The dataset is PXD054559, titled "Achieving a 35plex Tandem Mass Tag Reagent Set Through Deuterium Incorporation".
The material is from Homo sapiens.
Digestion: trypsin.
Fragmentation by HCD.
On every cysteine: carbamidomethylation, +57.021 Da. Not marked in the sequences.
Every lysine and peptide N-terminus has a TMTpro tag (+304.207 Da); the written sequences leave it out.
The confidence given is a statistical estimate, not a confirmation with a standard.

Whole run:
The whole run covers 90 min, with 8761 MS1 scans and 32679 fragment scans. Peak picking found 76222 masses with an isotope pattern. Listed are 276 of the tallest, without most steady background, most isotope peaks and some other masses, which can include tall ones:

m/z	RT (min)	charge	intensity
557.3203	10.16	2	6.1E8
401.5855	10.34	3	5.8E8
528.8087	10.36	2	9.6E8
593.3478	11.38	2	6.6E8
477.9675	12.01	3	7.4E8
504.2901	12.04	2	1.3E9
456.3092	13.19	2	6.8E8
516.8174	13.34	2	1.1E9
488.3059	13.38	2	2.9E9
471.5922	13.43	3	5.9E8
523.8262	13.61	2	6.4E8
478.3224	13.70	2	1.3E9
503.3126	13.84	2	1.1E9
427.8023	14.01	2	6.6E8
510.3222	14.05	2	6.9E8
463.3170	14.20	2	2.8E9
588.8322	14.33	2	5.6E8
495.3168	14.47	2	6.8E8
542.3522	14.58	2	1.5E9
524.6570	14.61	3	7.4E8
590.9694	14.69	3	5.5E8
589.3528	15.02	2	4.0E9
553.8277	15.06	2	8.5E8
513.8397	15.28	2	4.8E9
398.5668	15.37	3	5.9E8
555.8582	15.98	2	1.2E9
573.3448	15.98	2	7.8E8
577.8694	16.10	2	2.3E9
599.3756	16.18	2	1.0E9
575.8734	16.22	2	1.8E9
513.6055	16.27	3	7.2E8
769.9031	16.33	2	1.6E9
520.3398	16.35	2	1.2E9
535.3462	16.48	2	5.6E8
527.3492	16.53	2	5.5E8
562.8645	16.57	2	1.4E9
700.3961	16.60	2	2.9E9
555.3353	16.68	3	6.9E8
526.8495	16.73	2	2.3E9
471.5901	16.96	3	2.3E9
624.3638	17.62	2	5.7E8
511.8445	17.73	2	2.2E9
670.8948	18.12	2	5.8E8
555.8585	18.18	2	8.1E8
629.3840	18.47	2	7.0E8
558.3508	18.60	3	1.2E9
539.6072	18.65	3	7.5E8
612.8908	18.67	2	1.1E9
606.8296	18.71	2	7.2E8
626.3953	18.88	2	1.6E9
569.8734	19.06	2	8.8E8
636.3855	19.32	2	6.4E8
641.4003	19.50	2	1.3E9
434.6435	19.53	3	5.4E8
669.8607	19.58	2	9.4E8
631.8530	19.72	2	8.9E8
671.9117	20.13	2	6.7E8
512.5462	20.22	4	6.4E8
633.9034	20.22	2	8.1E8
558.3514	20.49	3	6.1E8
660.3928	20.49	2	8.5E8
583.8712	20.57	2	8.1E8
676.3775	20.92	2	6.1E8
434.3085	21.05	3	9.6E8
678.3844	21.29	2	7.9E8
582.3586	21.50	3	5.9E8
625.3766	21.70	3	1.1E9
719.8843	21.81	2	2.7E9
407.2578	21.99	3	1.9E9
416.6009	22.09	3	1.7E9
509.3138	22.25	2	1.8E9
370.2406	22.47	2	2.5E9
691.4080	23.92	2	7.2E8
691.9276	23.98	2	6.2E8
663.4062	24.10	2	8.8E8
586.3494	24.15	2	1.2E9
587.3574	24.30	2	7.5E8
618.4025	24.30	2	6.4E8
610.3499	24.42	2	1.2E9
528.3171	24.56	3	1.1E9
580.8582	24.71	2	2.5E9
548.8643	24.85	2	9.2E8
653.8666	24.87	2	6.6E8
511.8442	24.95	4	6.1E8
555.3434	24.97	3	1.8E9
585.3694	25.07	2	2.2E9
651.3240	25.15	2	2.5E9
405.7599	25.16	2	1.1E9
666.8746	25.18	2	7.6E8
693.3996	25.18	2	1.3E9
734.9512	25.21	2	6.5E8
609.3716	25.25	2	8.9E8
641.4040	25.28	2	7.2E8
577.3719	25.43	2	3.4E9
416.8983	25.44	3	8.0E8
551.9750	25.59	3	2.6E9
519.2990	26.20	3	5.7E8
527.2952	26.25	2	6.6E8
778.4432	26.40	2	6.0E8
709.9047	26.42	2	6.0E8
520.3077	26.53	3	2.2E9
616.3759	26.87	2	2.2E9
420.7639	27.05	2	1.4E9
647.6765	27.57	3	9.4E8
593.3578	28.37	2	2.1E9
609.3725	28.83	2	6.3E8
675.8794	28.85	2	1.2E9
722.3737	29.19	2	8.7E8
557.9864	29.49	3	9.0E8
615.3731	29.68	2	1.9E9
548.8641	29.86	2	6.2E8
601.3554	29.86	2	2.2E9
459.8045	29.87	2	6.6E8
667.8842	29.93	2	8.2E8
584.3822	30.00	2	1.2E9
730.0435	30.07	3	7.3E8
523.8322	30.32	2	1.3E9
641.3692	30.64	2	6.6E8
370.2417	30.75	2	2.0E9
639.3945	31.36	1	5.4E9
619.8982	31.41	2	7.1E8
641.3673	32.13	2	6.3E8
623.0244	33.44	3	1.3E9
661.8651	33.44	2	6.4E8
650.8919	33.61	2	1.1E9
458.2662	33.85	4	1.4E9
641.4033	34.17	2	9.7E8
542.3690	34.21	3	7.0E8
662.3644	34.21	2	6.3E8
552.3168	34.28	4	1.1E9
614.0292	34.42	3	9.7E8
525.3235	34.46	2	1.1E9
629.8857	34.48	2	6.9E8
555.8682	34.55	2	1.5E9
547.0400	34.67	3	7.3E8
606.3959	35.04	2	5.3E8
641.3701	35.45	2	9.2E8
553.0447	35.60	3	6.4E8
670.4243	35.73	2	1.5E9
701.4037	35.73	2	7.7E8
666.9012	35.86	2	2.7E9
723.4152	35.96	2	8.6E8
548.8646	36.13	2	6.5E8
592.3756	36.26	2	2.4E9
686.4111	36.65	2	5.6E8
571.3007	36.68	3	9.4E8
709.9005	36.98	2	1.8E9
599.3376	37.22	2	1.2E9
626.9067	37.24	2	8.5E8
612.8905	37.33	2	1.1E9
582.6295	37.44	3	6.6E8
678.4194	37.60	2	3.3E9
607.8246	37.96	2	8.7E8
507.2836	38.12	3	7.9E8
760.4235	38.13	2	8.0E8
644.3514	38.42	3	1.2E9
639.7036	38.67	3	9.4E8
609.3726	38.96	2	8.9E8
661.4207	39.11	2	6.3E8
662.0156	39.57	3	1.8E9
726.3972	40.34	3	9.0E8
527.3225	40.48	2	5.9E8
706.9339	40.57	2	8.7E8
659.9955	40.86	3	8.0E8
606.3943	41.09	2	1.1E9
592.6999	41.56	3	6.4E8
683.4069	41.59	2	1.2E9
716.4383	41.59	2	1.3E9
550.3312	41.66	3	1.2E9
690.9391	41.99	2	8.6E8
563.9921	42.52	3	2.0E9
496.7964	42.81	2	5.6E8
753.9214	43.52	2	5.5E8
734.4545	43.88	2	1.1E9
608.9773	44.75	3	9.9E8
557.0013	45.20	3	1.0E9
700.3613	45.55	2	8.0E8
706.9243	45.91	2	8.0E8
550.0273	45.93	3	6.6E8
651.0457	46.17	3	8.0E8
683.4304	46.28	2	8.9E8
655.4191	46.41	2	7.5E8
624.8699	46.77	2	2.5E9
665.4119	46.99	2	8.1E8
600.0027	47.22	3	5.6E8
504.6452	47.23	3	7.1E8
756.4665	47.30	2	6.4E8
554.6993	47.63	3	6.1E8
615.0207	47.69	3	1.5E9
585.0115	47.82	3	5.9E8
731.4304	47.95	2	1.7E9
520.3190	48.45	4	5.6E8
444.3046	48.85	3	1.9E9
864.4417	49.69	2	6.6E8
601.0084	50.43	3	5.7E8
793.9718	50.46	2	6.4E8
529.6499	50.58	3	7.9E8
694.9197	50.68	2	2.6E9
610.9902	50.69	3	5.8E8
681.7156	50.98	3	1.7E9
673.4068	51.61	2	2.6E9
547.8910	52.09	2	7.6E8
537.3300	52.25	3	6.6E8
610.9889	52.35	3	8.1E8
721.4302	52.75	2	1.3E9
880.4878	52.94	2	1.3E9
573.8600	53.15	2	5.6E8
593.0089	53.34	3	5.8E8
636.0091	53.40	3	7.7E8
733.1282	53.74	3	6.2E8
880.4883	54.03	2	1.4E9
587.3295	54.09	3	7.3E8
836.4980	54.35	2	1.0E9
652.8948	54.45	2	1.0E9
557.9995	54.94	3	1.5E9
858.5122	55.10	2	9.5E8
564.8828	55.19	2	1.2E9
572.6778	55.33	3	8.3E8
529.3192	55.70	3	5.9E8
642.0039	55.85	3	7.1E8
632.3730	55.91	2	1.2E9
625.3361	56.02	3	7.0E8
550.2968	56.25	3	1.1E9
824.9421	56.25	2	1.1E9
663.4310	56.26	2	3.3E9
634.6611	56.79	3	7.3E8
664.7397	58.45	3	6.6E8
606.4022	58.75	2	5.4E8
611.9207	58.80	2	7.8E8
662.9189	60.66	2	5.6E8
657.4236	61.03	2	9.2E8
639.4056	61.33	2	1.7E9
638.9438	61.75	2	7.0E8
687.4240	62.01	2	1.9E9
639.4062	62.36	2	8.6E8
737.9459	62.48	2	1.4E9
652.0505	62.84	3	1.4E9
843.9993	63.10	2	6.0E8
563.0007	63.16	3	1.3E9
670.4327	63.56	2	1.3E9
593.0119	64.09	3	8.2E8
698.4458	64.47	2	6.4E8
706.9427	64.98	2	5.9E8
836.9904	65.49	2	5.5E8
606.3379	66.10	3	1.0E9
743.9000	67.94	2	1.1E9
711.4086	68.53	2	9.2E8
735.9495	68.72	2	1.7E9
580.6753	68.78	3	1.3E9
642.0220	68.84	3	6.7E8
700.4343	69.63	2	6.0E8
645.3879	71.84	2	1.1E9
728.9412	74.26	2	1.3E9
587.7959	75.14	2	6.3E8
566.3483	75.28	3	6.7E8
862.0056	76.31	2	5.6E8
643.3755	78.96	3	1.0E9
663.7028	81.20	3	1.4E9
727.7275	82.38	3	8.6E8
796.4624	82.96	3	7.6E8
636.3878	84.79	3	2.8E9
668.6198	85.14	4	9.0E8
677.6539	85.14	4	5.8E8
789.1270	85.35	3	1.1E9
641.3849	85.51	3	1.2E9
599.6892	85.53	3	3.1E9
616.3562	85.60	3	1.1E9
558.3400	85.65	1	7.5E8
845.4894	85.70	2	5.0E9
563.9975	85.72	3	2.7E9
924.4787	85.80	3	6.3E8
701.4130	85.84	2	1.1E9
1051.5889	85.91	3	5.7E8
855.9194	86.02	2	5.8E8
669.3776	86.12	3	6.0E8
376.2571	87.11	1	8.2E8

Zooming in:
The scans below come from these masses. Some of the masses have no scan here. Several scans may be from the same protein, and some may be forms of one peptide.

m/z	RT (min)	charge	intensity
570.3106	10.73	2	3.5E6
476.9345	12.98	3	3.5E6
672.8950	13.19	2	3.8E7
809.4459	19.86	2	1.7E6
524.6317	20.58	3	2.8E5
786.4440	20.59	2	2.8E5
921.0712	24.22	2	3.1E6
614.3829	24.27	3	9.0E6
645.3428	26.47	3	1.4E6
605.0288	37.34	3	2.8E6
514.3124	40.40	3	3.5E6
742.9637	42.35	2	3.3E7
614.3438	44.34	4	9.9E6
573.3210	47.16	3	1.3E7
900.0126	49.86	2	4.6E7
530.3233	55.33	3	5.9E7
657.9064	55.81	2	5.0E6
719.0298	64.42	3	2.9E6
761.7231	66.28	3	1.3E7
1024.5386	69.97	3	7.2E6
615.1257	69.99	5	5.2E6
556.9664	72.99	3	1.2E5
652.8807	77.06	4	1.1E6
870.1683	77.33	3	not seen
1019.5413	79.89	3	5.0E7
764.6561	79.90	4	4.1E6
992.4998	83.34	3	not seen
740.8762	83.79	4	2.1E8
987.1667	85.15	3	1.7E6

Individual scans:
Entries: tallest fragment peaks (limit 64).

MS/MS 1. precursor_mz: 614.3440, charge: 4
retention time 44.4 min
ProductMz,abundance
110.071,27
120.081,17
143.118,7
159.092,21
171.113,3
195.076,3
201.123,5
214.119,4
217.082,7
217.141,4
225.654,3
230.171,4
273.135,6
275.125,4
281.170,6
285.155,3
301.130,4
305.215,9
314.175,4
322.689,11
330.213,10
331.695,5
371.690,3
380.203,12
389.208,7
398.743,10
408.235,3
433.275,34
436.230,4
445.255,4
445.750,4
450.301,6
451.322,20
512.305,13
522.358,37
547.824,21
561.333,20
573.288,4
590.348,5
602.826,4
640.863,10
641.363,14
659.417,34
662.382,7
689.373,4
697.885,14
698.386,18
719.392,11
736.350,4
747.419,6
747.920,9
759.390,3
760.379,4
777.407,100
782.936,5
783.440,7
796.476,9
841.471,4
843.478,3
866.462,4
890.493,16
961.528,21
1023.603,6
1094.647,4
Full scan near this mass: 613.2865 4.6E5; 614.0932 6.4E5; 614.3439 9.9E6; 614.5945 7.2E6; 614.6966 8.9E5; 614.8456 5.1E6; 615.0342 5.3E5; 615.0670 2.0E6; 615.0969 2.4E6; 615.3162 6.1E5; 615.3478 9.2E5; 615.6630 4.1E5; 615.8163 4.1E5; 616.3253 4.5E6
Best match: QQTDIAVNWAGGLHHAK (confidence 99%)
Source protein: Histone deacetylase 1 (HDAC1, Q13547)
Ion assignments: 777.407 [b(4)], 522.358 [y(2)], 433.275 [b(1)], 659.417 [y(3)], 110.071 [H immonium], 547.824 [y(8)++], 961.528 [b(6)], 159.092 [W immonium], 561.333 [b(2)], 451.322 [y(1)], 698.386 [y(10)++ M+1], 890.493 [b(5)], 697.885 [y(10)++], 641.363 [y(9)++ M+1], 512.305 [y(7)++], 640.863 [y(9)++], 398.743 [y(4)++], 330.213 [y(3)++], 747.920 [y(11)++ M+1], 796.476 [y(4)], 305.215 [tag ion], 217.082 [int(TD)], 783.440 [y(12)++ M+1], 143.118 [int(AV-CO)], 662.382 [b(3)], 273.135 [int(NW-CO)], 1023.603 [y(7)], 747.419 [y(11)++], 782.936 [y(12)++], 760.379 [b(4)-NH3], 689.373 [y(10)-NH3++], 301.130 [int(NW)], 214.119 [int(VN)], 275.125 [int(HH)], 1094.647 [y(8)], 285.155 [int(AVN)], 171.113 [int(AV)], 759.390 [b(4)-H2O]

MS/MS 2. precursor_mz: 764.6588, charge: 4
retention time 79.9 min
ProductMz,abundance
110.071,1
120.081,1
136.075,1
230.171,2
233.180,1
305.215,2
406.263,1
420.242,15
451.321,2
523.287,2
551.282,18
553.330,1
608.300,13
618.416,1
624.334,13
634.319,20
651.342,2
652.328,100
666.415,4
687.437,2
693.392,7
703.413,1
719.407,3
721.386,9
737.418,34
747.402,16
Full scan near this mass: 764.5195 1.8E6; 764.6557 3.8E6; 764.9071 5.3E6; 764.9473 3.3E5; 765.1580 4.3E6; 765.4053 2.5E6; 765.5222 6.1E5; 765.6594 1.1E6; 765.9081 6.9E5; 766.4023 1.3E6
Best match: TPALIVYGDQDPMGQTSFEHLK (confidence 60%); alternatively something unlisted (confidence 40%)
Source protein: Putative protein-lysine deacylase ABHD14B (ABHD14B, Q96IU4), if the peptide is right
Ion assignments: 451.321 [y(1)], 305.215 [tag ion], 687.437 [b(4)], 136.075 [Y immonium], 110.071 [H immonium], 120.081 [F immonium], 406.263 [b(1)]

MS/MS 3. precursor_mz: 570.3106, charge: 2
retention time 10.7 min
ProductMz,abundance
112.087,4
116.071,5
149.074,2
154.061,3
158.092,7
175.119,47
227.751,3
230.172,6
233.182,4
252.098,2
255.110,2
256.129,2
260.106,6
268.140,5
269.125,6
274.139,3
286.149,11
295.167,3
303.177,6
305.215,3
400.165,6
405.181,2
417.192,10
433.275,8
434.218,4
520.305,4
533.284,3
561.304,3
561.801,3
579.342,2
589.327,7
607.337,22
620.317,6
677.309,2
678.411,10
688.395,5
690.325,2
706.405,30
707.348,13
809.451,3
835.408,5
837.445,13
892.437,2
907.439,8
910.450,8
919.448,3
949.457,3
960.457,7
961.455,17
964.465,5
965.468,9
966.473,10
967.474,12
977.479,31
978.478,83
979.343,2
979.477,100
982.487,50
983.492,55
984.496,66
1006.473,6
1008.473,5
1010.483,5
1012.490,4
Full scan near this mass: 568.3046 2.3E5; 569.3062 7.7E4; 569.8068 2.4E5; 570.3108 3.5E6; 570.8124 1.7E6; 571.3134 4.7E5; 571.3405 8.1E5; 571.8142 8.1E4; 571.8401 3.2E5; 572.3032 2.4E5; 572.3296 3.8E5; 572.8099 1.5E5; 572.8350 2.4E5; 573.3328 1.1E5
Best match: QSSVMQR (confidence 99%)
Source protein: Nuclear pore complex protein Nup160 (NUP160, Q12769)
Ion assignments: 175.119 [y(1)], 706.405 [b(4)], 607.337 [b(3)], 837.445 [b(5)], 707.348 [y(6)], 286.149 [y(2)-NH3], 417.192 [y(3)-NH3], 678.411 [a(4)], 433.275 [b(1)], 589.327 [b(3)-H2O], 158.092 [y(1)-NH3], 303.177 [y(2)], 620.317 [y(5)], 688.395 [b(4)-H2O], 434.218 [y(3)], 520.305 [b(2)], 112.087 [R-NH3 immonium], 561.801 [p-NH3++], 533.284 [y(4)], 274.139 [int(SSV)], 305.215 [tag ion], 561.304 [p-H2O++], 809.451 [a(5)], 579.342 [a(3)], 690.325 [y(6)-NH3], 256.129 [int(SSV-H2O)], 405.181 [int(SSVM)]

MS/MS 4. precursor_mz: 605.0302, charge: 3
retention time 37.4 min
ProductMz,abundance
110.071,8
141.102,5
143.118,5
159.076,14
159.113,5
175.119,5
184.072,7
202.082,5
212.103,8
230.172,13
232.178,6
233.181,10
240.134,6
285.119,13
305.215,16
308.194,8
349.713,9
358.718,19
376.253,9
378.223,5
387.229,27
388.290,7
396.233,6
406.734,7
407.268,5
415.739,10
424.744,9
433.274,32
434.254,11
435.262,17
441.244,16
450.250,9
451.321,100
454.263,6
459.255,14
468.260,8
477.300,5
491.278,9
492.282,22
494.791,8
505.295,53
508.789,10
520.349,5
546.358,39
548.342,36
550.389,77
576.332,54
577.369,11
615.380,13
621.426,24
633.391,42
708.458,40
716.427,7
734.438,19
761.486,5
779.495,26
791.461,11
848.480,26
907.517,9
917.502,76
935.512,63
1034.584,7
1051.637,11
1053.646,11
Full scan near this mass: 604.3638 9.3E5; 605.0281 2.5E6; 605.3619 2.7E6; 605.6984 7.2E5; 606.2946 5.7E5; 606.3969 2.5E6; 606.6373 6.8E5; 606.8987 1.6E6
Best match: QLSTGGSVASAVK (confidence 99%)
Source protein: Histone deacetylase 1 (HDAC1, Q13547)
Ion assignments: 451.321 [y(1)], 550.389 [y(2)], 917.502 [b(7)-H2O], 935.512 [b(7)], 633.391 [b(3)], 708.458 [y(4)], 546.358 [b(2)], 433.274 [b(1)], 848.480 [b(6)], 779.495 [y(5)], 621.426 [y(3)], 734.438 [b(4)], 305.215 [tag ion], 159.076 [int(TG)], 615.380 [b(3)-H2O], 791.461 [b(5)], 907.517 [a(7)], 184.072 [int(GGS-H2O)], 716.427 [b(4)-H2O], 1034.584 [b(8)], 761.486 [y(5)-H2O], 202.082 [int(GGS)]

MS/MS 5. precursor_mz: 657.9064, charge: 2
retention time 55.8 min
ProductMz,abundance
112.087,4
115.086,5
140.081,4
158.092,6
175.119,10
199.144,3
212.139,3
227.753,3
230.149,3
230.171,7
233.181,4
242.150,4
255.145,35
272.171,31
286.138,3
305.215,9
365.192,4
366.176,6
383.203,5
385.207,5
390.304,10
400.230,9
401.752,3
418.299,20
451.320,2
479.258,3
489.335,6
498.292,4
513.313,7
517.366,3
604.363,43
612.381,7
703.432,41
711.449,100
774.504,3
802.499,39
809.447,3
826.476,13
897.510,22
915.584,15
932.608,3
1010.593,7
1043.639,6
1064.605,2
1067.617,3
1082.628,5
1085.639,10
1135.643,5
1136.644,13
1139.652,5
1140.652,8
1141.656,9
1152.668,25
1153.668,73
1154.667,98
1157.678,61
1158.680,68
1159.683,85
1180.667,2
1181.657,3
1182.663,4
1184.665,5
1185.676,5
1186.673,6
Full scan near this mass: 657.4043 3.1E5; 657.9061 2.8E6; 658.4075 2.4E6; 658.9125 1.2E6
Best match: LADVVLQPR (confidence 99%)
Source protein: Mitochondrial-processing peptidase subunit alpha (PMPCA, Q10713)
Ion assignments: 711.449 [y(6)], 604.363 [b(3)], 703.432 [b(4)], 802.499 [b(5)], 255.145 [y(2)-NH3], 272.171 [y(2)], 897.510 [y(8)], 418.299 [b(1)], 915.584 [b(6)], 826.476 [y(7)], 390.304 [a(1)], 175.119 [y(1)], 400.230 [y(3)], 305.215 [tag ion], 612.381 [y(5)], 513.313 [y(4)], 489.335 [b(2)], 158.092 [y(1)-NH3], 1043.639 [b(7)], 385.207 [int(ADVV)], 383.203 [y(3)-NH3], 112.087 [R-NH3 immonium], 242.150 [int(LQ)], 286.138 [int(ADV)], 199.144 [int(VV)], 774.504 [a(5)], 809.447 [y(7)-NH3]

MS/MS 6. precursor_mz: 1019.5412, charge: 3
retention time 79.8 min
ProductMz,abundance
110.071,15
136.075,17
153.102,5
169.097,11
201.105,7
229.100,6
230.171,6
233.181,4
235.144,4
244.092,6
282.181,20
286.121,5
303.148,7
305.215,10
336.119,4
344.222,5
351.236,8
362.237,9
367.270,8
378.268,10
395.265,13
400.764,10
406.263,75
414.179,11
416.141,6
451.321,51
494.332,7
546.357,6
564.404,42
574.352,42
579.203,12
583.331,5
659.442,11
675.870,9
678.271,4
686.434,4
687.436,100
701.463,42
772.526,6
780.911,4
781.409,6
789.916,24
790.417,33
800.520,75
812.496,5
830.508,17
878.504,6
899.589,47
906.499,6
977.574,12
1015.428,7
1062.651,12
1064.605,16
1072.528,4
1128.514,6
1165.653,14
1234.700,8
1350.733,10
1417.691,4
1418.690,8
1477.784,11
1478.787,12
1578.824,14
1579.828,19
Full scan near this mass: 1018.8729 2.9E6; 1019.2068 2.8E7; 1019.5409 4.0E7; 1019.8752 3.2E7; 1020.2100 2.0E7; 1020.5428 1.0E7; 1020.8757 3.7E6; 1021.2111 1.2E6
Best match: TPALIVYGDQDPMGQTSFEHLK selected as M+1 (confidence 98%)
Source protein: Putative protein-lysine deacylase ABHD14B (ABHD14B, Q96IU4)
Ion assignments: 687.436 [b(4)], 800.520 [b(5)], 406.263 [b(1)], 451.321 [y(1)], 899.589 [b(6)], 701.463 [y(3)], 564.404 [y(2)], 574.352 [b(3)], 790.417 [y(11)++ M+1], 789.916 [y(11)++], 282.181 [int(PAL)], 1579.828 [y(11) M+1], 136.075 [Y immonium], 830.508 [y(4)], 1064.605 [y(6)], 110.071 [H immonium], 1165.653 [y(7)], 1578.824 [y(11)], 395.265 [int(PALI)], 1478.787 [b(11) M+1], 977.574 [y(5)], 1062.651 [b(7)], 659.442 [a(4)], 414.179 [int(FEH)], 1477.784 [b(11)], 169.097 [int(PA)], 305.215 [tag ion], 378.268 [a(1)], 1350.733 [y(9)], 675.870 [y(9)++], 351.236 [y(3)++], 1234.700 [b(9)], 201.105 [int(PM-CO)], 494.332 [int(PALIV)], 781.409 [y(11)-NH3++], 772.526 [a(5)], 416.141 [int(GDQD)], 244.092 [int(DQ)], 229.100 [int(PM)], 546.357 [a(3)], 286.121 [int(PMG)], 583.331 [y(7)++], 812.496 [y(4)-H2O], 336.119 [int(YGD)], 780.911 [y(11)-H2O++]

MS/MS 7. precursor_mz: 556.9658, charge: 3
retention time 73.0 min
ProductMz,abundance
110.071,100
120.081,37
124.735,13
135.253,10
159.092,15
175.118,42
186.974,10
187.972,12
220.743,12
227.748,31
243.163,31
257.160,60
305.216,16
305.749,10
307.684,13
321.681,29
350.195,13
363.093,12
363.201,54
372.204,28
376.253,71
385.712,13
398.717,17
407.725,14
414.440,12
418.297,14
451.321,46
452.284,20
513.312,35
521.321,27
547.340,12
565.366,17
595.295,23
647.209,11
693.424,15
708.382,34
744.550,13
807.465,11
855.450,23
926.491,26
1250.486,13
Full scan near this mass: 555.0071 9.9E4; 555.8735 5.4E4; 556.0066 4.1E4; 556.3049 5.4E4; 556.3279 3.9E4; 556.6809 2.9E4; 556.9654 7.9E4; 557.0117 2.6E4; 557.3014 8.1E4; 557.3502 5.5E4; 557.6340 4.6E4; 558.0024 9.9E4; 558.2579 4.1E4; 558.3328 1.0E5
Best match: AHETAFLSWFR (confidence 99%)
Source protein: Transmembrane protein 160 (TMEM160, Q9NX00)
Ion assignments: 110.071 [H immonium], 376.253 [b(1)], 257.160 [b(2)++], 363.201 [b(4)-H2O++], 175.118 [y(1)], 120.081 [F immonium], 513.312 [b(2)], 708.382 [y(5)], 321.681 [b(3)++], 372.204 [b(4)++], 926.491 [y(7)], 595.295 [y(4)], 855.450 [y(6)], 398.717 [b(5)-H2O++], 305.216 [tag ion], 159.092 [W immonium], 407.725 [b(5)++]

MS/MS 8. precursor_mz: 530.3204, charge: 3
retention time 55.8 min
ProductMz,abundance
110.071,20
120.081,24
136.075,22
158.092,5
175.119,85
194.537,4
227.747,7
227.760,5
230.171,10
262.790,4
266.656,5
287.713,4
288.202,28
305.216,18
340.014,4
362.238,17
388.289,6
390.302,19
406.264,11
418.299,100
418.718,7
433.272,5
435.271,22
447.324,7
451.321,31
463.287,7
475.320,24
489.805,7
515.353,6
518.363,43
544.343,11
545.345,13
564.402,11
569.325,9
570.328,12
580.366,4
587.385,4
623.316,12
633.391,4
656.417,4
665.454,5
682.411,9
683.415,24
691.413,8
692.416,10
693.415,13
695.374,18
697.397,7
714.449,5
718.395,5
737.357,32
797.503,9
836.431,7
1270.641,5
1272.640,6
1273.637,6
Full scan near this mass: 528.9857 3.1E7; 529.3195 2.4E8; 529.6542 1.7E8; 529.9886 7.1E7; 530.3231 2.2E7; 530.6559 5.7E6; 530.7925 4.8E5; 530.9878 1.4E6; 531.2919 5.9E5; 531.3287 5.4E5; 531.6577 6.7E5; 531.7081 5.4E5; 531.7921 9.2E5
Best match: none found

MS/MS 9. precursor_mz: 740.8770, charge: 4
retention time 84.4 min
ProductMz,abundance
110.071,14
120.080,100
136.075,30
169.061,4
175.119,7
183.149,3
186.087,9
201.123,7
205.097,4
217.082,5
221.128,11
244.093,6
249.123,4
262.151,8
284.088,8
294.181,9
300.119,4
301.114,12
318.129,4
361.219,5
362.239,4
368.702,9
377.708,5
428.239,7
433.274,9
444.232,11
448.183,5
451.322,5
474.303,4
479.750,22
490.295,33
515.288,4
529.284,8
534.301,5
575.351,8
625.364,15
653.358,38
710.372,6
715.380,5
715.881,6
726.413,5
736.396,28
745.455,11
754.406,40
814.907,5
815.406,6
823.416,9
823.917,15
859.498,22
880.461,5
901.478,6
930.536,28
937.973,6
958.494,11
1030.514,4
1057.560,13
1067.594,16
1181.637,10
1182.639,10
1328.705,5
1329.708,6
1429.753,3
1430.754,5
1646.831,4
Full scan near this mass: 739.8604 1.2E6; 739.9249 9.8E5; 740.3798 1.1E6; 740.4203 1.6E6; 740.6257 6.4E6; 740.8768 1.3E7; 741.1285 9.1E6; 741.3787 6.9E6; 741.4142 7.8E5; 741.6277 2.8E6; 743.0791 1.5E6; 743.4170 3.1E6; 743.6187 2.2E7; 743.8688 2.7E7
Best match: GAGYTFGQDISETFNHANGLTLVSR selected as M+1 (confidence 40%); alternatively GAGYTFGQDISETFN[Deamidated]HANGLTLVSR (confidence 25%); alternatively something unlisted (confidence 35%)
Source protein: Serine/threonine-protein phosphatase 2A catalytic subunit alpha isoform (PPP2CA, P67775) (or a close relative), if the peptide is right
Ion assignments for the first candidate: 120.080 [F immonium], 754.406 [b(5)], 653.358 [b(4)], 490.295 [b(3)], 136.075 [Y immonium], 930.536 [y(9)], 736.396 [b(5)-H2O], 859.498 [y(8)], 1067.594 [y(10)], 823.917 [y(15)++ M+1], 625.364 [a(4)], 110.071 [H immonium], 301.114 [int(GQD)], 958.494 [b(7)], 745.455 [y(7)], 221.128 [int(TF-CO)], 1182.639 [y(11) M+1], 1181.637 [y(11)], 823.416 [y(15)++], 433.274 [b(2)], 186.087 [int(GQ)], 575.351 [y(5)], 262.151 [y(2)], 201.123 [int(IS)], 175.119 [y(1)], 901.478 [b(6)], 1329.708 [y(12) M+1], 244.093 [int(QD)], 815.406 [y(15)-NH3++ M+1], 715.881 [y(13)++ M+1], 217.082 [int(SE)], 534.301 [y(10)++], 1328.705 [y(12)], 814.907 [y(15)-NH3++], 361.219 [y(3)], 726.413 [a(5)], 1430.754 [y(13) M+1], 448.183 [int(FGQD)], 715.380 [y(13)++], 474.303 [y(4)], 249.123 [int(TF)], 318.129 [int(SET)], 300.119 [int(SET-H2O)], 205.097 [int(FG)], 362.239 [b(1)], 1429.753 [y(13)]

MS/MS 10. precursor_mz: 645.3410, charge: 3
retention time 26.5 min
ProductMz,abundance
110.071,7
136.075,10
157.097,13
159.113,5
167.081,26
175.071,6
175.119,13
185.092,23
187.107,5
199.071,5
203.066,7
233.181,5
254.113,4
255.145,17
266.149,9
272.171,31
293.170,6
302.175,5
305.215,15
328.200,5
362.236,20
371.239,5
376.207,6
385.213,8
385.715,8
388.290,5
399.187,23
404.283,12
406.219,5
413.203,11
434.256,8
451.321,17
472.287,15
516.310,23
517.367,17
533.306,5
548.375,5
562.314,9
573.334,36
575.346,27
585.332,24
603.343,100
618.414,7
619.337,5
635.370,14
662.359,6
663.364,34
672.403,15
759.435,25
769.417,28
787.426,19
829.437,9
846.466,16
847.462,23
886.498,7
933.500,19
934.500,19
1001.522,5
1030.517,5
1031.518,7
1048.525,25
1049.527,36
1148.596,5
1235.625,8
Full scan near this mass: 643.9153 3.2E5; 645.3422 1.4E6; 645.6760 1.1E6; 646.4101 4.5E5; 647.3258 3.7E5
Best match: GPGSPSVDSSSVTTVPR (confidence 99%)
Source protein: FHF complex subunit HOOK-interacting protein 1B (FHIP1B, Q8N612)
Ion assignments: 603.343 [b(4)], 573.334 [y(5)], 272.171 [y(2)], 769.417 [b(6)-H2O], 575.346 [a(4)], 167.081 [int(SP-H2O)], 759.435 [y(7)], 1048.525 [y(10)], 585.332 [b(4)-H2O], 399.187 [int(PSVD)], 516.310 [b(3)], 185.092 [int(SP)], 362.236 [b(1)], 934.500 [y(9) M+1], 933.500 [y(9)], 787.426 [b(6)], 255.145 [y(2)-NH3], 846.466 [y(8)], 472.287 [y(4)], 305.215 [tag ion], 672.403 [y(6)], 175.119 [y(1)], 157.097 [int(SP-CO)], 829.437 [y(8)-NH3], 203.066 [int(DS)], 886.498 [b(7)], 1031.518 [y(10)-H2O M+1], 175.071 [int(SS)], 1030.517 [y(10)-H2O], 187.107 [int(SV)], 1001.522 [b(8)], 159.113 [int(SV-CO)], 371.239 [y(3)]

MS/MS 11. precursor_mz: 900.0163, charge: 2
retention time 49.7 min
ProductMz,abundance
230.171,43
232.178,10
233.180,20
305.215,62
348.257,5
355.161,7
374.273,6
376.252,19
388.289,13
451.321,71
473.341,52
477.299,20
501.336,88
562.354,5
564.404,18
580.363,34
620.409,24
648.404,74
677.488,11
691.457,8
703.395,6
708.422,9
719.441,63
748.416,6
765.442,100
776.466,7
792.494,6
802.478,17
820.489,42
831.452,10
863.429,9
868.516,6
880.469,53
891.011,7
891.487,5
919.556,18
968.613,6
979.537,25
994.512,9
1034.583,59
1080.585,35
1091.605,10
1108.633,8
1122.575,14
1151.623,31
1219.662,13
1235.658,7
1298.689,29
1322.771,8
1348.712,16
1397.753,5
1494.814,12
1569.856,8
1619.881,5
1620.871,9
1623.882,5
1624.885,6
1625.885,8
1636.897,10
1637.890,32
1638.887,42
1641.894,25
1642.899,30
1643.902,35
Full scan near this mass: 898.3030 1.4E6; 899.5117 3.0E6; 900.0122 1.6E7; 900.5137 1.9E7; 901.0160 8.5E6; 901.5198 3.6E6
Best match: PVFATVDGQEK (confidence 99%)
Source protein: Mitochondrial-processing peptidase subunit alpha (PMPCA, Q10713)
Ion assignments: 765.442 [y(4)], 501.336 [b(2)], 648.404 [b(3)], 451.321 [y(1)], 719.441 [b(4)], 305.215 [tag ion], 1034.583 [b(7)], 880.469 [y(5)], 473.341 [a(2)], 820.489 [b(5)], 1080.585 [y(7)], 580.363 [y(2)], 1151.623 [y(8)], 1298.689 [y(9)], 979.537 [y(6)], 620.409 [a(3)], 919.556 [b(6)], 802.478 [b(5)-H2O], 1348.712 [b(10)], 1219.662 [b(9)], 1091.605 [b(8)], 708.422 [y(3)], 891.011 [p-H2O++], 374.273 [a(1)], 792.494 [a(5)], 748.416 [y(4)-NH3], 1397.753 [y(10)], 562.354 [y(2)-H2O]

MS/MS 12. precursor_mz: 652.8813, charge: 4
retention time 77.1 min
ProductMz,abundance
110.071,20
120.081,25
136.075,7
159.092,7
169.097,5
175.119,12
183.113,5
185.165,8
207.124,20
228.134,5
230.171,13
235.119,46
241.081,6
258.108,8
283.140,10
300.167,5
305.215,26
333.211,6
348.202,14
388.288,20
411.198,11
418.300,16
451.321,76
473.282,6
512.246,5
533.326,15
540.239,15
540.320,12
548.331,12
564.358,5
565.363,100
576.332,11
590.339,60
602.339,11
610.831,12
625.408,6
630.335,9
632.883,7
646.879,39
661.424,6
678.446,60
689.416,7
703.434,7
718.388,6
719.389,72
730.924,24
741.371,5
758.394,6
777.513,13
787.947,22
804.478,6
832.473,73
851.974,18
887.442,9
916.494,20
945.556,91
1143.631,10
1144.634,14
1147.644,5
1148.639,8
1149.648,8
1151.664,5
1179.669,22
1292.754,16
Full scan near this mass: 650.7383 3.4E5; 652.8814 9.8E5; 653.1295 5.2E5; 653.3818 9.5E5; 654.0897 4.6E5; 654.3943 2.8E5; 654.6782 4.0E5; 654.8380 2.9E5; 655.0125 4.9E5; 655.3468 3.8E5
Best match: LDGEIIPHIPANQEVLNK (confidence 99%)
Source protein: Adenylosuccinate synthetase isozyme 2 (ADSS2, P30520)
Ion assignments: 565.363 [y(2)], 945.556 [b(6)], 451.321 [y(1)], 832.473 [b(5)], 719.389 [b(4)], 678.446 [y(3)], 235.119 [int(PH)], 646.879 [b(9)++], 305.215 [tag ion], 730.924 [b(11)++], 787.947 [b(12)++], 1179.669 [b(8)], 207.124 [int(PH-CO)], 110.071 [H immonium], 916.494 [b(14)++], 851.974 [b(13)++], 1292.754 [b(9)], 418.300 [b(1)], 540.239 [int(PANQE)], 533.326 [b(2)], 348.202 [int(IPH)], 777.513 [y(4)], 548.331 [y(2)-NH3], 411.198 [int(PANQ)], 283.140 [int(PAN)], 630.335 [int(PHIPAN)], 258.108 [int(QE)], 661.424 [y(3)-NH3], 804.478 [a(5)], 228.134 [int(LN)], 169.097 [int(PA)]

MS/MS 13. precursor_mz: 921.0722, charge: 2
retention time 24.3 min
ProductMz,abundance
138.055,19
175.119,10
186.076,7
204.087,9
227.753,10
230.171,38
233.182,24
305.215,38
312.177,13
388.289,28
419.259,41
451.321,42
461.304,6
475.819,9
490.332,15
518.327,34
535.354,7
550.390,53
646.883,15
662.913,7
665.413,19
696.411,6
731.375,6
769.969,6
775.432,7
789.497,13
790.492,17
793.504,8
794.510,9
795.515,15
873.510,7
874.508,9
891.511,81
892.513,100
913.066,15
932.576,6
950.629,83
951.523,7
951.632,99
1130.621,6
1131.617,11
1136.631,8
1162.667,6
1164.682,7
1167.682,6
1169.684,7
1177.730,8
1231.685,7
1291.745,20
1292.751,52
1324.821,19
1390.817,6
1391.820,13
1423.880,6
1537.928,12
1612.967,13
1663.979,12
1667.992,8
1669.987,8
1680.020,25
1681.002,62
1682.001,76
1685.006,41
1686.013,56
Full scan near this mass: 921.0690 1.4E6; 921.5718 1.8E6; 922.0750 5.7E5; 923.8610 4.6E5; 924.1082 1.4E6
Best match: NVKPEDVK (confidence 99%)
Source protein: Mitochondrial-processing peptidase subunit alpha (PMPCA, Q10713)
Ion assignments: 951.632 [b(3) M+1], 950.629 [b(3)], 891.511 [y(5)], 550.390 [y(2)], 451.321 [y(1)], 419.259 [b(1)], 305.215 [tag ion], 518.327 [b(2)], 1291.745 [b(6)], 665.413 [y(3)], 490.332 [a(2)], 873.510 [y(5)-H2O], 1390.817 [b(7)]

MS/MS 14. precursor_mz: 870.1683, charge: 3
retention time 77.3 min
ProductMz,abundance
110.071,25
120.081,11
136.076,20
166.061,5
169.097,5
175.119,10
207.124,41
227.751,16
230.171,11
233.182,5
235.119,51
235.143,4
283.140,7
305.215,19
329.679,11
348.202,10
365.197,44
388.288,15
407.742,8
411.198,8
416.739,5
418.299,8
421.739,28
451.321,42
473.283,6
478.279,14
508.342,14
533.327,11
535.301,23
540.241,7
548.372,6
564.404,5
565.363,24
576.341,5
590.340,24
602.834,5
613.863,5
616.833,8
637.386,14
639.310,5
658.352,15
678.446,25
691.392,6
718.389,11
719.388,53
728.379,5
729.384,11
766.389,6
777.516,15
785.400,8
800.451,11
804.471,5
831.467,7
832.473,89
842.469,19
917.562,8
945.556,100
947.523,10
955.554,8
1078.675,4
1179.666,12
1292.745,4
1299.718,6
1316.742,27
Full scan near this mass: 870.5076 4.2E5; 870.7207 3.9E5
The same neutral mass as scan 12, at another charge and at about the same time. The peaks in common include that scan's b(5), b(6), b(8), b(9), y(1), y(2), y(3) and y(4).
Best match: LDGEIIPHIPANQEVLNK (confidence 99%)
Source protein: Adenylosuccinate synthetase isozyme 2 (ADSS2, P30520)
Ion assignments: 945.556 [b(6)], 832.473 [b(5)], 719.388 [b(4)], 235.119 [int(PH)], 451.321 [y(1)], 207.124 [int(PH-CO)], 1316.742 [y(9)], 110.071 [H immonium], 678.446 [y(3)], 590.340 [b(3)], 565.363 [y(2)], 305.215 [tag ion], 777.516 [y(4)], 1179.666 [b(8)], 533.327 [b(2)], 348.202 [int(IPH)], 411.198 [int(PANQ)], 917.562 [a(6)], 418.299 [b(1)], 540.241 [int(PANQE)], 283.140 [int(PAN)], 691.392 [a(4)], 1299.718 [y(9)-NH3], 639.310 [int(PANQEV)], 169.097 [int(PA)], 1292.745 [b(9)]

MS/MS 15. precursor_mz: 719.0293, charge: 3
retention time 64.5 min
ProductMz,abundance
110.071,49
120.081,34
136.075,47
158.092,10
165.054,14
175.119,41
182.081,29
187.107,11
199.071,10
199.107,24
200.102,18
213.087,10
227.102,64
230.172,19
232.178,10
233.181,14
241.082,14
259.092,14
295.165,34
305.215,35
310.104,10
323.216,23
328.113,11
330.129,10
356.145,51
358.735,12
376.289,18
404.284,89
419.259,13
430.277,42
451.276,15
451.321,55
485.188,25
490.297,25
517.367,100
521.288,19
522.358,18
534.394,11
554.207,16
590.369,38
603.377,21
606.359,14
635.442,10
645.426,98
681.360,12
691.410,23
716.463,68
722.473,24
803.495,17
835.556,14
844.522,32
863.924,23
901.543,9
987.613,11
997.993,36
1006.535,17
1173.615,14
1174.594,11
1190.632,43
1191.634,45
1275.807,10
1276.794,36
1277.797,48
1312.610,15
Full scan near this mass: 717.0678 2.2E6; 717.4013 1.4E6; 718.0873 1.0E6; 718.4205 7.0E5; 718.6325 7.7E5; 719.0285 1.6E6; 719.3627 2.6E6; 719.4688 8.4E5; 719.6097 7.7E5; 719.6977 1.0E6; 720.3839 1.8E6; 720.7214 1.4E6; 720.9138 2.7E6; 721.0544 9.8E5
Best match: VLQAQGSSDPEEESVLY (confidence 99%)
Source protein: Mitochondrial import receptor subunit TOM34 (TOMM34, Q15785)
Ion assignments: 517.367 [b(2)], 645.426 [b(3)], 404.284 [b(1)], 716.463 [b(4)], 356.145 [int(PEE)], 136.075 [Y immonium], 1191.634 [b(9) M+1], 1190.632 [b(9)], 305.215 [tag ion], 295.165 [y(2)], 844.522 [b(5)], 182.081 [y(1)], 485.188 [int(PEEE)], 376.289 [a(1)], 1173.615 [b(9)-NH3], 901.543 [b(6)]

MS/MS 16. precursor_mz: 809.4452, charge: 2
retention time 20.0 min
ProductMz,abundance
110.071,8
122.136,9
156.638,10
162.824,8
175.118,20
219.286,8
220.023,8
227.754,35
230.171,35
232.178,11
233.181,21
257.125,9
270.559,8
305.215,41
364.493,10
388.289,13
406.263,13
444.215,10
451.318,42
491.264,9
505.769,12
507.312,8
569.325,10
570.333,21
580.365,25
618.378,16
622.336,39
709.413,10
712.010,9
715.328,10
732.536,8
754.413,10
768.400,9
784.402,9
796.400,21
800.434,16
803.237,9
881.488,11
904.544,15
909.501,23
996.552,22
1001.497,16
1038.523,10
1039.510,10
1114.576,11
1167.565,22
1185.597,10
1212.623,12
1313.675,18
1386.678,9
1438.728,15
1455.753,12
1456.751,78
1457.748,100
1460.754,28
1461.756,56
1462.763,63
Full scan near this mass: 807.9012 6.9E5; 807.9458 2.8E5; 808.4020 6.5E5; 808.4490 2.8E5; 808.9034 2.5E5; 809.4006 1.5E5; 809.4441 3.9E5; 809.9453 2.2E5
Best match: TTDSSLEEK (confidence 99%)
Source protein: ESF1 homolog (ESF1, Q9H501)
Ion assignments: 451.318 [y(1)], 305.215 [tag ion], 622.336 [b(3)], 580.365 [y(2)], 909.501 [b(6)], 1167.565 [b(8)], 996.552 [y(6)], 796.400 [b(5)], 800.434 [p-H2O++], 406.263 [b(1)], 1212.623 [y(8)], 881.488 [a(6)], 709.413 [y(3)], 1038.523 [b(7)], 768.400 [a(5)], 507.312 [b(2)]

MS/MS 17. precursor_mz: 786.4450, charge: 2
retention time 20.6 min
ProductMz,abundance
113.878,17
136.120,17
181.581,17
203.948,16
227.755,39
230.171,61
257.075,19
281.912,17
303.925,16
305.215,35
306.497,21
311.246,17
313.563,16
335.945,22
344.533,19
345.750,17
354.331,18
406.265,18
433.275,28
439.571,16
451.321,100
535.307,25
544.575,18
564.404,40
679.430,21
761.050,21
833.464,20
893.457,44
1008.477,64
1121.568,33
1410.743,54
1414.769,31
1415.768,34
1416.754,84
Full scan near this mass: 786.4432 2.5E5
Best match: TEQTEDLK (confidence 98%)
Source protein: Serine/threonine-protein phosphatase CPPED1 (CPPED1, Q9BRF8)
Ion assignments: 451.321 [y(1)], 1008.477 [b(6)], 893.457 [b(5)], 564.404 [y(2)], 305.215 [tag ion], 1121.568 [b(7)], 535.307 [b(2)], 679.430 [y(3)], 406.265 [b(1)]

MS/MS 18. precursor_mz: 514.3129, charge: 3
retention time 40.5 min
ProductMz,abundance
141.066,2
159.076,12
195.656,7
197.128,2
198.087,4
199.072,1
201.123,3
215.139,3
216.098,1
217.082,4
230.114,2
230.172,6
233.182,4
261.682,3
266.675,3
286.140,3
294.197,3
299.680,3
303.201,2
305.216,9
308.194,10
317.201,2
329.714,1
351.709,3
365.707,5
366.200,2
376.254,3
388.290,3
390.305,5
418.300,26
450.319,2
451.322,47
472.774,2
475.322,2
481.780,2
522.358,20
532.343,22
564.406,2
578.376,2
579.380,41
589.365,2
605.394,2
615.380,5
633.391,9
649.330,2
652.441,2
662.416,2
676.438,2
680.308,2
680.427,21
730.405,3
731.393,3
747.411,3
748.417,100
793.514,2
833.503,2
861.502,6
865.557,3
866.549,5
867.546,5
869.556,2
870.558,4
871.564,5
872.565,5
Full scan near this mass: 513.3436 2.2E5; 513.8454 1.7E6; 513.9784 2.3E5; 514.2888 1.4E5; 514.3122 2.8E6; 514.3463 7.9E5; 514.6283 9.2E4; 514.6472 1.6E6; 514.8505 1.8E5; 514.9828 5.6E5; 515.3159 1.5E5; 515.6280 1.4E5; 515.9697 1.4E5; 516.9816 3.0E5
Best match: INTDITGAK (confidence 99%)
Source protein: Zinc finger protein 644 (ZNF644, Q9H582)
Ion assignments: 748.417 [b(4)], 451.322 [y(1)], 579.380 [y(3)], 418.300 [b(1)], 532.343 [b(2)], 680.427 [y(4)], 522.358 [y(2)], 159.076 [int(TG)], 633.391 [b(3)], 305.216 [tag ion], 861.502 [b(5)], 615.380 [b(3)-H2O], 390.305 [a(1)], 198.087 [int(NT-H2O)], 217.082 [int(TD)], 215.139 [int(IT)], 731.393 [b(4)-NH3], 730.405 [b(4)-H2O], 261.682 [y(2)++], 833.503 [a(5)], 230.114 [int(TGA)], 662.416 [y(4)-H2O], 605.394 [a(3)], 793.514 [y(5)], 141.066 [int(TG-H2O)], 197.128 [int(IT-H2O)], 199.072 [int(TD-H2O)], 216.098 [int(NT)]

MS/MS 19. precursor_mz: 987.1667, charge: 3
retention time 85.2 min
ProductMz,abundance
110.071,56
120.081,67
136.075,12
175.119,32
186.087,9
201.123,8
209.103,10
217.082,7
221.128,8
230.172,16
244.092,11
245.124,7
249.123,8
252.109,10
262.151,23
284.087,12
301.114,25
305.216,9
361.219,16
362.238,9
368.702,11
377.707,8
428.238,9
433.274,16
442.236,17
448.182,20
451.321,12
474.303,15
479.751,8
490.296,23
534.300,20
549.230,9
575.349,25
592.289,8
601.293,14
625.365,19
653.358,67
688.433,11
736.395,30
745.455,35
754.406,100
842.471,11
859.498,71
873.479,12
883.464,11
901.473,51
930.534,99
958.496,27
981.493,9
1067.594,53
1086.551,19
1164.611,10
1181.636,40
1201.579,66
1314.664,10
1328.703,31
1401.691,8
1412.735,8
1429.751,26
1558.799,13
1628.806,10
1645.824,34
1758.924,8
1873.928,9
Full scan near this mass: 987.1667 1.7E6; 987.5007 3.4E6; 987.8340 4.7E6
Best match: GAGYTFGQDISETFNHANGLTLVSR (confidence 99%)
Source protein: Serine/threonine-protein phosphatase 2A catalytic subunit alpha isoform (PPP2CA, P67775) (or a close relative)
Ion assignments: 754.406 [b(5)], 930.534 [y(9)], 859.498 [y(8)], 653.358 [b(4)], 120.081 [F immonium], 1201.579 [b(9)], 110.071 [H immonium], 1067.594 [y(10)], 901.473 [b(6)], 1181.636 [y(11)], 745.455 [y(7)], 1645.824 [y(15)], 175.119 [y(1)], 1328.703 [y(12)], 736.395 [b(5)-H2O], 958.496 [b(7)], 1429.751 [y(13)], 301.114 [int(GQD)], 575.349 [y(5)], 262.151 [y(2)], 490.296 [b(3)], 448.182 [int(FGQD)], 534.300 [y(10)++], 625.365 [a(4)], 1086.551 [b(8)], 361.219 [y(3)], 433.274 [b(2)], 474.303 [y(4)], 1558.799 [y(14)], 873.479 [a(6)], 136.075 [Y immonium], 883.464 [b(6)-H2O], 842.471 [y(8)-NH3], 244.092 [int(QD)], 688.433 [y(6)], 1314.664 [b(10)], 1628.806 [y(15)-NH3], 209.103 [int(HA)], 1164.611 [y(11)-NH3], 252.109 [int(NH)], 186.087 [int(GQ)], 1873.928 [y(17)], 305.216 [tag ion], 362.238 [b(1)], 981.493 [p-NH3+++], 1401.691 [b(11)], 249.123 [int(TF)], 1758.924 [y(16)], 1412.735 [y(13)-NH3], 201.123 [int(IS)], 221.128 [int(TF-CO)], 245.124 [y(2)-NH3], 217.082 [int(SE)]

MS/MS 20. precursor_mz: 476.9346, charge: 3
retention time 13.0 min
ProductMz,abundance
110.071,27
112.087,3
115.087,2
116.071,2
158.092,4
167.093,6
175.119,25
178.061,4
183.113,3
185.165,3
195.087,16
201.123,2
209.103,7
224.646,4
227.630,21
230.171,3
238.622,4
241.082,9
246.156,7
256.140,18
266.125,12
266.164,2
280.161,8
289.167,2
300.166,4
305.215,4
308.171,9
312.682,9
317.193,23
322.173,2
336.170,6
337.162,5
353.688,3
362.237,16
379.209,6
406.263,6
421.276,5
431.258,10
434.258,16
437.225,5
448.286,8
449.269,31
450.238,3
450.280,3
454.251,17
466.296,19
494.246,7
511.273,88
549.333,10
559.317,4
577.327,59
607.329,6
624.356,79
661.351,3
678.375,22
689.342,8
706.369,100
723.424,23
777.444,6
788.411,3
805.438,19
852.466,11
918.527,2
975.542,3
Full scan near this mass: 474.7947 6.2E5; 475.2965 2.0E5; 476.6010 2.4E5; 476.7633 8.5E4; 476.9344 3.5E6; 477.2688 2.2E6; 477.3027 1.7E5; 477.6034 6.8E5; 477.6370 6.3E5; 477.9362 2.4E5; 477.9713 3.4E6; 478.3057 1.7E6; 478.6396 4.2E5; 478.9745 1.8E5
Best match: GSQEVLGHAAR (confidence 99%)
Source protein: Man(5)GlcNAc(2)-PP-dolichol translocation protein RFT1 (RFT1, Q96AA3)
Ion assignments: 706.369 [b(4)], 511.273 [y(5)], 624.356 [y(6)], 577.327 [b(3)], 449.269 [b(2)], 110.071 [H immonium], 175.119 [y(1)], 723.424 [y(7)], 317.193 [y(3)], 678.375 [a(4)], 227.630 [y(4)++], 805.438 [b(5)], 256.140 [y(5)++], 454.251 [y(4)], 362.237 [b(1)], 195.087 [int(GH)], 266.125 [int(GHA)], 852.466 [y(8)], 549.333 [a(3)], 431.258 [b(2)-H2O], 312.682 [y(6)++], 308.171 [int(LGH)], 689.342 [b(4)-NH3], 246.156 [y(2)], 209.103 [int(HA)], 494.246 [y(5)-NH3], 167.093 [int(GH-CO)], 379.209 [int(LGHA)], 777.444 [a(5)], 607.329 [y(6)-NH3], 421.276 [a(2)], 437.225 [y(4)-NH3], 337.162 [int(GHAA)], 300.166 [y(3)-NH3], 559.317 [b(3)-H2O], 158.092 [y(1)-NH3], 305.215 [tag ion], 788.411 [b(5)-NH3], 975.542 [b(7)], 112.087 [R-NH3 immonium], 918.527 [b(6)]

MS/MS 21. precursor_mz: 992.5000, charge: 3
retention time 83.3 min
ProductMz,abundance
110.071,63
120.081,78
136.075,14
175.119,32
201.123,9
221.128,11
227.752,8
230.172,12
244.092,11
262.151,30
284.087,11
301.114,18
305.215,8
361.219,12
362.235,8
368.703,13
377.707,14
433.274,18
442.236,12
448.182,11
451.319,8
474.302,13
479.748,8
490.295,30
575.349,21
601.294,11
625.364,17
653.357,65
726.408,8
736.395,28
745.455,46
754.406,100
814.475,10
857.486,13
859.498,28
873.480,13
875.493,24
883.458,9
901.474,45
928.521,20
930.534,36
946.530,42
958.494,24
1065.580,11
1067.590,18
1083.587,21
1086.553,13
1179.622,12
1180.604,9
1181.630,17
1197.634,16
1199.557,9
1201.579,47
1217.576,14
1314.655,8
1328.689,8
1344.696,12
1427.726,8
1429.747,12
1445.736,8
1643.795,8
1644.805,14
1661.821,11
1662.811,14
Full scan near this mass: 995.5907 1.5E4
Against scan 19, the neutral mass is about 16.00 Da heavier. Recurring here: scan 19's y(1), y(2), y(3), y(4), y(5), y(7), y(8) and y(9). Moved by the same mass: that scan's y(10) to 1083.587, y(11) to 1197.634, y(12) to 1344.696, y(13) to 1445.736, y(15) to 1661.821.
Best match: GAGYTFGQDISETFNH[Oxidation]ANGLTLVSR (confidence 70%); alternatively something unlisted (confidence 30%)
Source protein: Serine/threonine-protein phosphatase 2A catalytic subunit alpha isoform (PPP2CA, P67775) (or a close relative), if the peptide is right
Ion assignments: 754.406 [b(5)], 120.081 [F immonium], 653.357 [b(4)], 110.071 [H immonium], 1201.579 [b(9)], 745.455 [y(7)], 901.474 [b(6)], 930.534 [y(9)], 175.119 [y(1)], 490.295 [b(3)], 262.151 [y(2)], 736.395 [b(5)-H2O], 859.498 [y(8)], 958.494 [b(7)], 575.349 [y(5)], 1083.587 [y(10)], 301.114 [int(GQD)], 433.274 [b(2)], 625.364 [a(4)], 1197.634 [y(11)], 1644.805 [y(15)-NH3], 136.075 [Y immonium], 1662.811 [y(15) M+1], 1086.553 [b(8)], 873.480 [a(6)], 474.302 [y(4)], 1179.622 [y(11)-H2O], 1344.696 [y(12)], 361.219 [y(3)], 1065.580 [y(10)-H2O], 244.092 [int(QD)], 1661.821 [y(15)], 448.182 [int(FGQD)], 1180.604 [y(11)-NH3], 201.123 [int(IS)], 883.458 [b(6)-H2O], 1445.736 [y(13)], 726.408 [a(5)], 362.235 [b(1)], 1427.726 [y(13)-H2O], 305.215 [tag ion], 1314.655 [b(10)]

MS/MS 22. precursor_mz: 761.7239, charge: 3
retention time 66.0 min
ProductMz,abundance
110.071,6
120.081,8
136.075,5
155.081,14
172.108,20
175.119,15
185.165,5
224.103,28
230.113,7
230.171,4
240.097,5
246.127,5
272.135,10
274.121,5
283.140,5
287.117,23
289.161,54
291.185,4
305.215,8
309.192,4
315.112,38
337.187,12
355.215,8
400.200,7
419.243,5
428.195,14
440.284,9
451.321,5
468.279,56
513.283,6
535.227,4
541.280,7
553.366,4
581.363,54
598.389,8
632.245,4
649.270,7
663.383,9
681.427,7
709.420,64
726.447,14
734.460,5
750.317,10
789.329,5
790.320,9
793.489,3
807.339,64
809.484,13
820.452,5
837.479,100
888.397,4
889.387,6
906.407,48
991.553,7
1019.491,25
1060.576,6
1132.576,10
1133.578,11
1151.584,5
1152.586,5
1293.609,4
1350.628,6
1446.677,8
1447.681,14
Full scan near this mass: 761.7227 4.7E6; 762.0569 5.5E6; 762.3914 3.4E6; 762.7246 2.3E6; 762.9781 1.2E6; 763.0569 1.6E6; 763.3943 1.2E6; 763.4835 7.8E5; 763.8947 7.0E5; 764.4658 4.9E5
Best match: YLQQPGCLLVGTNMDNR (confidence 99%)
Source protein: Glycerol-3-phosphate phosphatase (PGP, A6NDG6)
Ion assignments: 837.479 [b(4)], 709.420 [b(3)], 807.339 [y(7)], 468.279 [b(1)], 581.363 [b(2)], 289.161 [y(2)], 906.407 [y(8)], 315.112 [int(PGC)], 1019.491 [y(9)], 175.119 [y(1)], 428.195 [int(PGCL)], 155.081 [int(PG)], 809.484 [a(4)], 1133.578 [b(7)-H2O], 750.317 [y(6)], 272.135 [y(2)-NH3], 1132.576 [y(10)], 440.284 [a(1)], 790.320 [y(7)-NH3], 1446.677 [y(13)], 305.215 [tag ion], 681.427 [a(3)], 991.553 [b(6)], 649.270 [y(5)], 541.280 [int(PGCLL)], 889.387 [y(8)-NH3], 789.329 [y(7)-H2O], 1152.586 [b(7) M+1], 820.452 [b(4)-NH3], 246.127 [int(CL-CO)], 136.075 [Y immonium], 274.121 [int(CL)], 1151.584 [b(7)], 283.140 [int(QPG)], 553.366 [a(2)], 535.227 [y(4)], 632.245 [y(5)-NH3], 888.397 [y(8)-H2O]

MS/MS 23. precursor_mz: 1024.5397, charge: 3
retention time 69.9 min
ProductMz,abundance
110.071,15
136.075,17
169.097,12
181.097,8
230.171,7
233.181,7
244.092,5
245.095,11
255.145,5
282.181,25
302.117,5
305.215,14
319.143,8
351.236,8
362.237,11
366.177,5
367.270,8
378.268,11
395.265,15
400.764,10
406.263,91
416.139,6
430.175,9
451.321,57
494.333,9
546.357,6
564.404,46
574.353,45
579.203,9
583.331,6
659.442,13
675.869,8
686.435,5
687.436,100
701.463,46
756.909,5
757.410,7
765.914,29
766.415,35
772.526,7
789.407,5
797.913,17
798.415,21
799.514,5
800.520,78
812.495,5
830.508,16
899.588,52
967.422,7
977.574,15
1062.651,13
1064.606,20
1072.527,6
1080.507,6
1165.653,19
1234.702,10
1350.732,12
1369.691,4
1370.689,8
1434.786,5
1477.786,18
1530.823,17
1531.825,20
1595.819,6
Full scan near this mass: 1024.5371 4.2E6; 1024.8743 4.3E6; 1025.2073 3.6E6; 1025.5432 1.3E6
Best match: TPALIVYGDQDPM[Oxidation]GQTSFEHLK (confidence 99%)
Source protein: Putative protein-lysine deacylase ABHD14B (ABHD14B, Q96IU4)
Ion assignments: 687.436 [b(4)], 406.263 [b(1)], 800.520 [b(5)], 451.321 [y(1)], 899.588 [b(6)], 701.463 [y(3)], 564.404 [y(2)], 574.353 [b(3)], 766.415 [y(11)-CH4SO++ M+1], 765.914 [y(11)-CH4SO++], 282.181 [int(PAL)], 798.415 [y(11)++ M+1], 1064.606 [y(6)], 1531.825 [y(11)-CH4SO M+1], 1165.653 [y(7)], 1477.786 [b(11)], 1530.823 [y(11)-CH4SO], 136.075 [Y immonium], 797.913 [y(11)++], 830.508 [y(4)], 977.574 [y(5)], 395.265 [int(PALI)], 110.071 [H immonium], 305.215 [tag ion], 1062.651 [b(7)], 659.442 [a(4)], 1350.732 [y(9)], 169.097 [int(PA)], 378.268 [a(1)], 245.095 [int(PM[Oxidation])], 1234.702 [b(9)], 494.333 [int(PALIV)], 430.175 [int(PM[Oxidation]GQ)], 351.236 [y(3)++], 675.869 [y(9)++], 772.526 [a(5)], 546.357 [a(3)], 583.331 [y(7)++], 416.139 [int(GDQD)], 789.407 [y(11)-NH3++], 812.495 [y(4)-H2O], 244.092 [int(DQ)], 302.117 [int(PM[Oxidation]G)]

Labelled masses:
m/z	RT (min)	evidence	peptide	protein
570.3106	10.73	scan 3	QSSVMQR	NUP160
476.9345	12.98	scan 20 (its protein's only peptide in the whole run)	GSQEVLGHAAR	RFT1 (rests on one peptide)
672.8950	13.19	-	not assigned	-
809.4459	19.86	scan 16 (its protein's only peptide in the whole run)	TTDSSLEEK	ESF1 (rests on one peptide)
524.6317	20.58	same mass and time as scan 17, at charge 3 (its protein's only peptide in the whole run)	TEQTEDLK	CPPED1 (rests on one peptide)
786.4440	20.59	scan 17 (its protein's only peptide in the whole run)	TEQTEDLK	CPPED1 (rests on one peptide)
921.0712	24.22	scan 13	NVKPEDVK	PMPCA
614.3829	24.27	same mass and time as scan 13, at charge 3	NVKPEDVK	PMPCA
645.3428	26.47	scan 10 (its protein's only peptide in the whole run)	GPGSPSVDSSSVTTVPR	FHIP1B (rests on one peptide)
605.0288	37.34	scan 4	QLSTGGSVASAVK	HDAC1
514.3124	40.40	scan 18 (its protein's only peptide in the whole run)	INTDITGAK	ZNF644 (rests on one peptide)
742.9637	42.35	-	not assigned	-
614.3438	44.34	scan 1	QQTDIAVNWAGGLHHAK	HDAC1
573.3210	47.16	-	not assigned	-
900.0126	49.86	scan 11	PVFATVDGQEK	PMPCA
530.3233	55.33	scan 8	not assigned	-
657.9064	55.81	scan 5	LADVVLQPR	PMPCA
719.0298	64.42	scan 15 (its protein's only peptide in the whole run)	VLQAQGSSDPEEESVLY	TOMM34 (rests on one peptide)
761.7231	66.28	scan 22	YLQQPGCLLVGTNMDNR	PGP
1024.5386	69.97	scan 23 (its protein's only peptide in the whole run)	TPALIVYGDQDPM[Oxidation]GQTSFEHLK	ABHD14B (rests on one peptide)
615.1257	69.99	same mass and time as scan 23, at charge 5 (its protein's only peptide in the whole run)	TPALIVYGDQDPM[Oxidation]GQTSFEHLK	ABHD14B (rests on one peptide)
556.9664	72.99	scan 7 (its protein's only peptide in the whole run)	AHETAFLSWFR	TMEM160 (rests on one peptide)
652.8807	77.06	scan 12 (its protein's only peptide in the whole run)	LDGEIIPHIPANQEVLNK	ADSS2 (rests on one peptide)
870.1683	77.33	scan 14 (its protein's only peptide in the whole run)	LDGEIIPHIPANQEVLNK	ADSS2 (rests on one peptide)
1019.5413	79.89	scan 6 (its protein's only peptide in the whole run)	TPALIVYGDQDPMGQTSFEHLK selected as M+1	ABHD14B (rests on one peptide)
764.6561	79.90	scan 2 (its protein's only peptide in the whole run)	TPALIVYGDQDPMGQTSFEHLK (uncertain)	ABHD14B, if the peptide is right (rests on one peptide)
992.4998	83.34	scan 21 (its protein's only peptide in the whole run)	GAGYTFGQDISETFNH[Oxidation]ANGLTLVSR (uncertain)	PPP2CA (or a close relative), if the peptide is right (rests on one peptide)
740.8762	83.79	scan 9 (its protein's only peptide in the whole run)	GAGYTFGQDISETFNHANGLTLVSR selected as M+1 (only a guess)	PPP2CA (or a close relative), if the peptide is right (rests on one peptide)
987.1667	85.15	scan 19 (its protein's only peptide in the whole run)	GAGYTFGQDISETFNHANGLTLVSR	PPP2CA (or a close relative) (rests on one peptide)

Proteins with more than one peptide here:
- Scans 1 and 4: 2 peptides of Histone deacetylase 1 (HDAC1, Q13547). These scans cover residues 111-123 and 127-143 of its 482 residues.
- Scans 5, 11 and 13: 3 peptides of Mitochondrial-processing peptidase subunit alpha (PMPCA, Q10713). These scans cover residues 54-64, 167-175 and 471-478 of its 525 residues.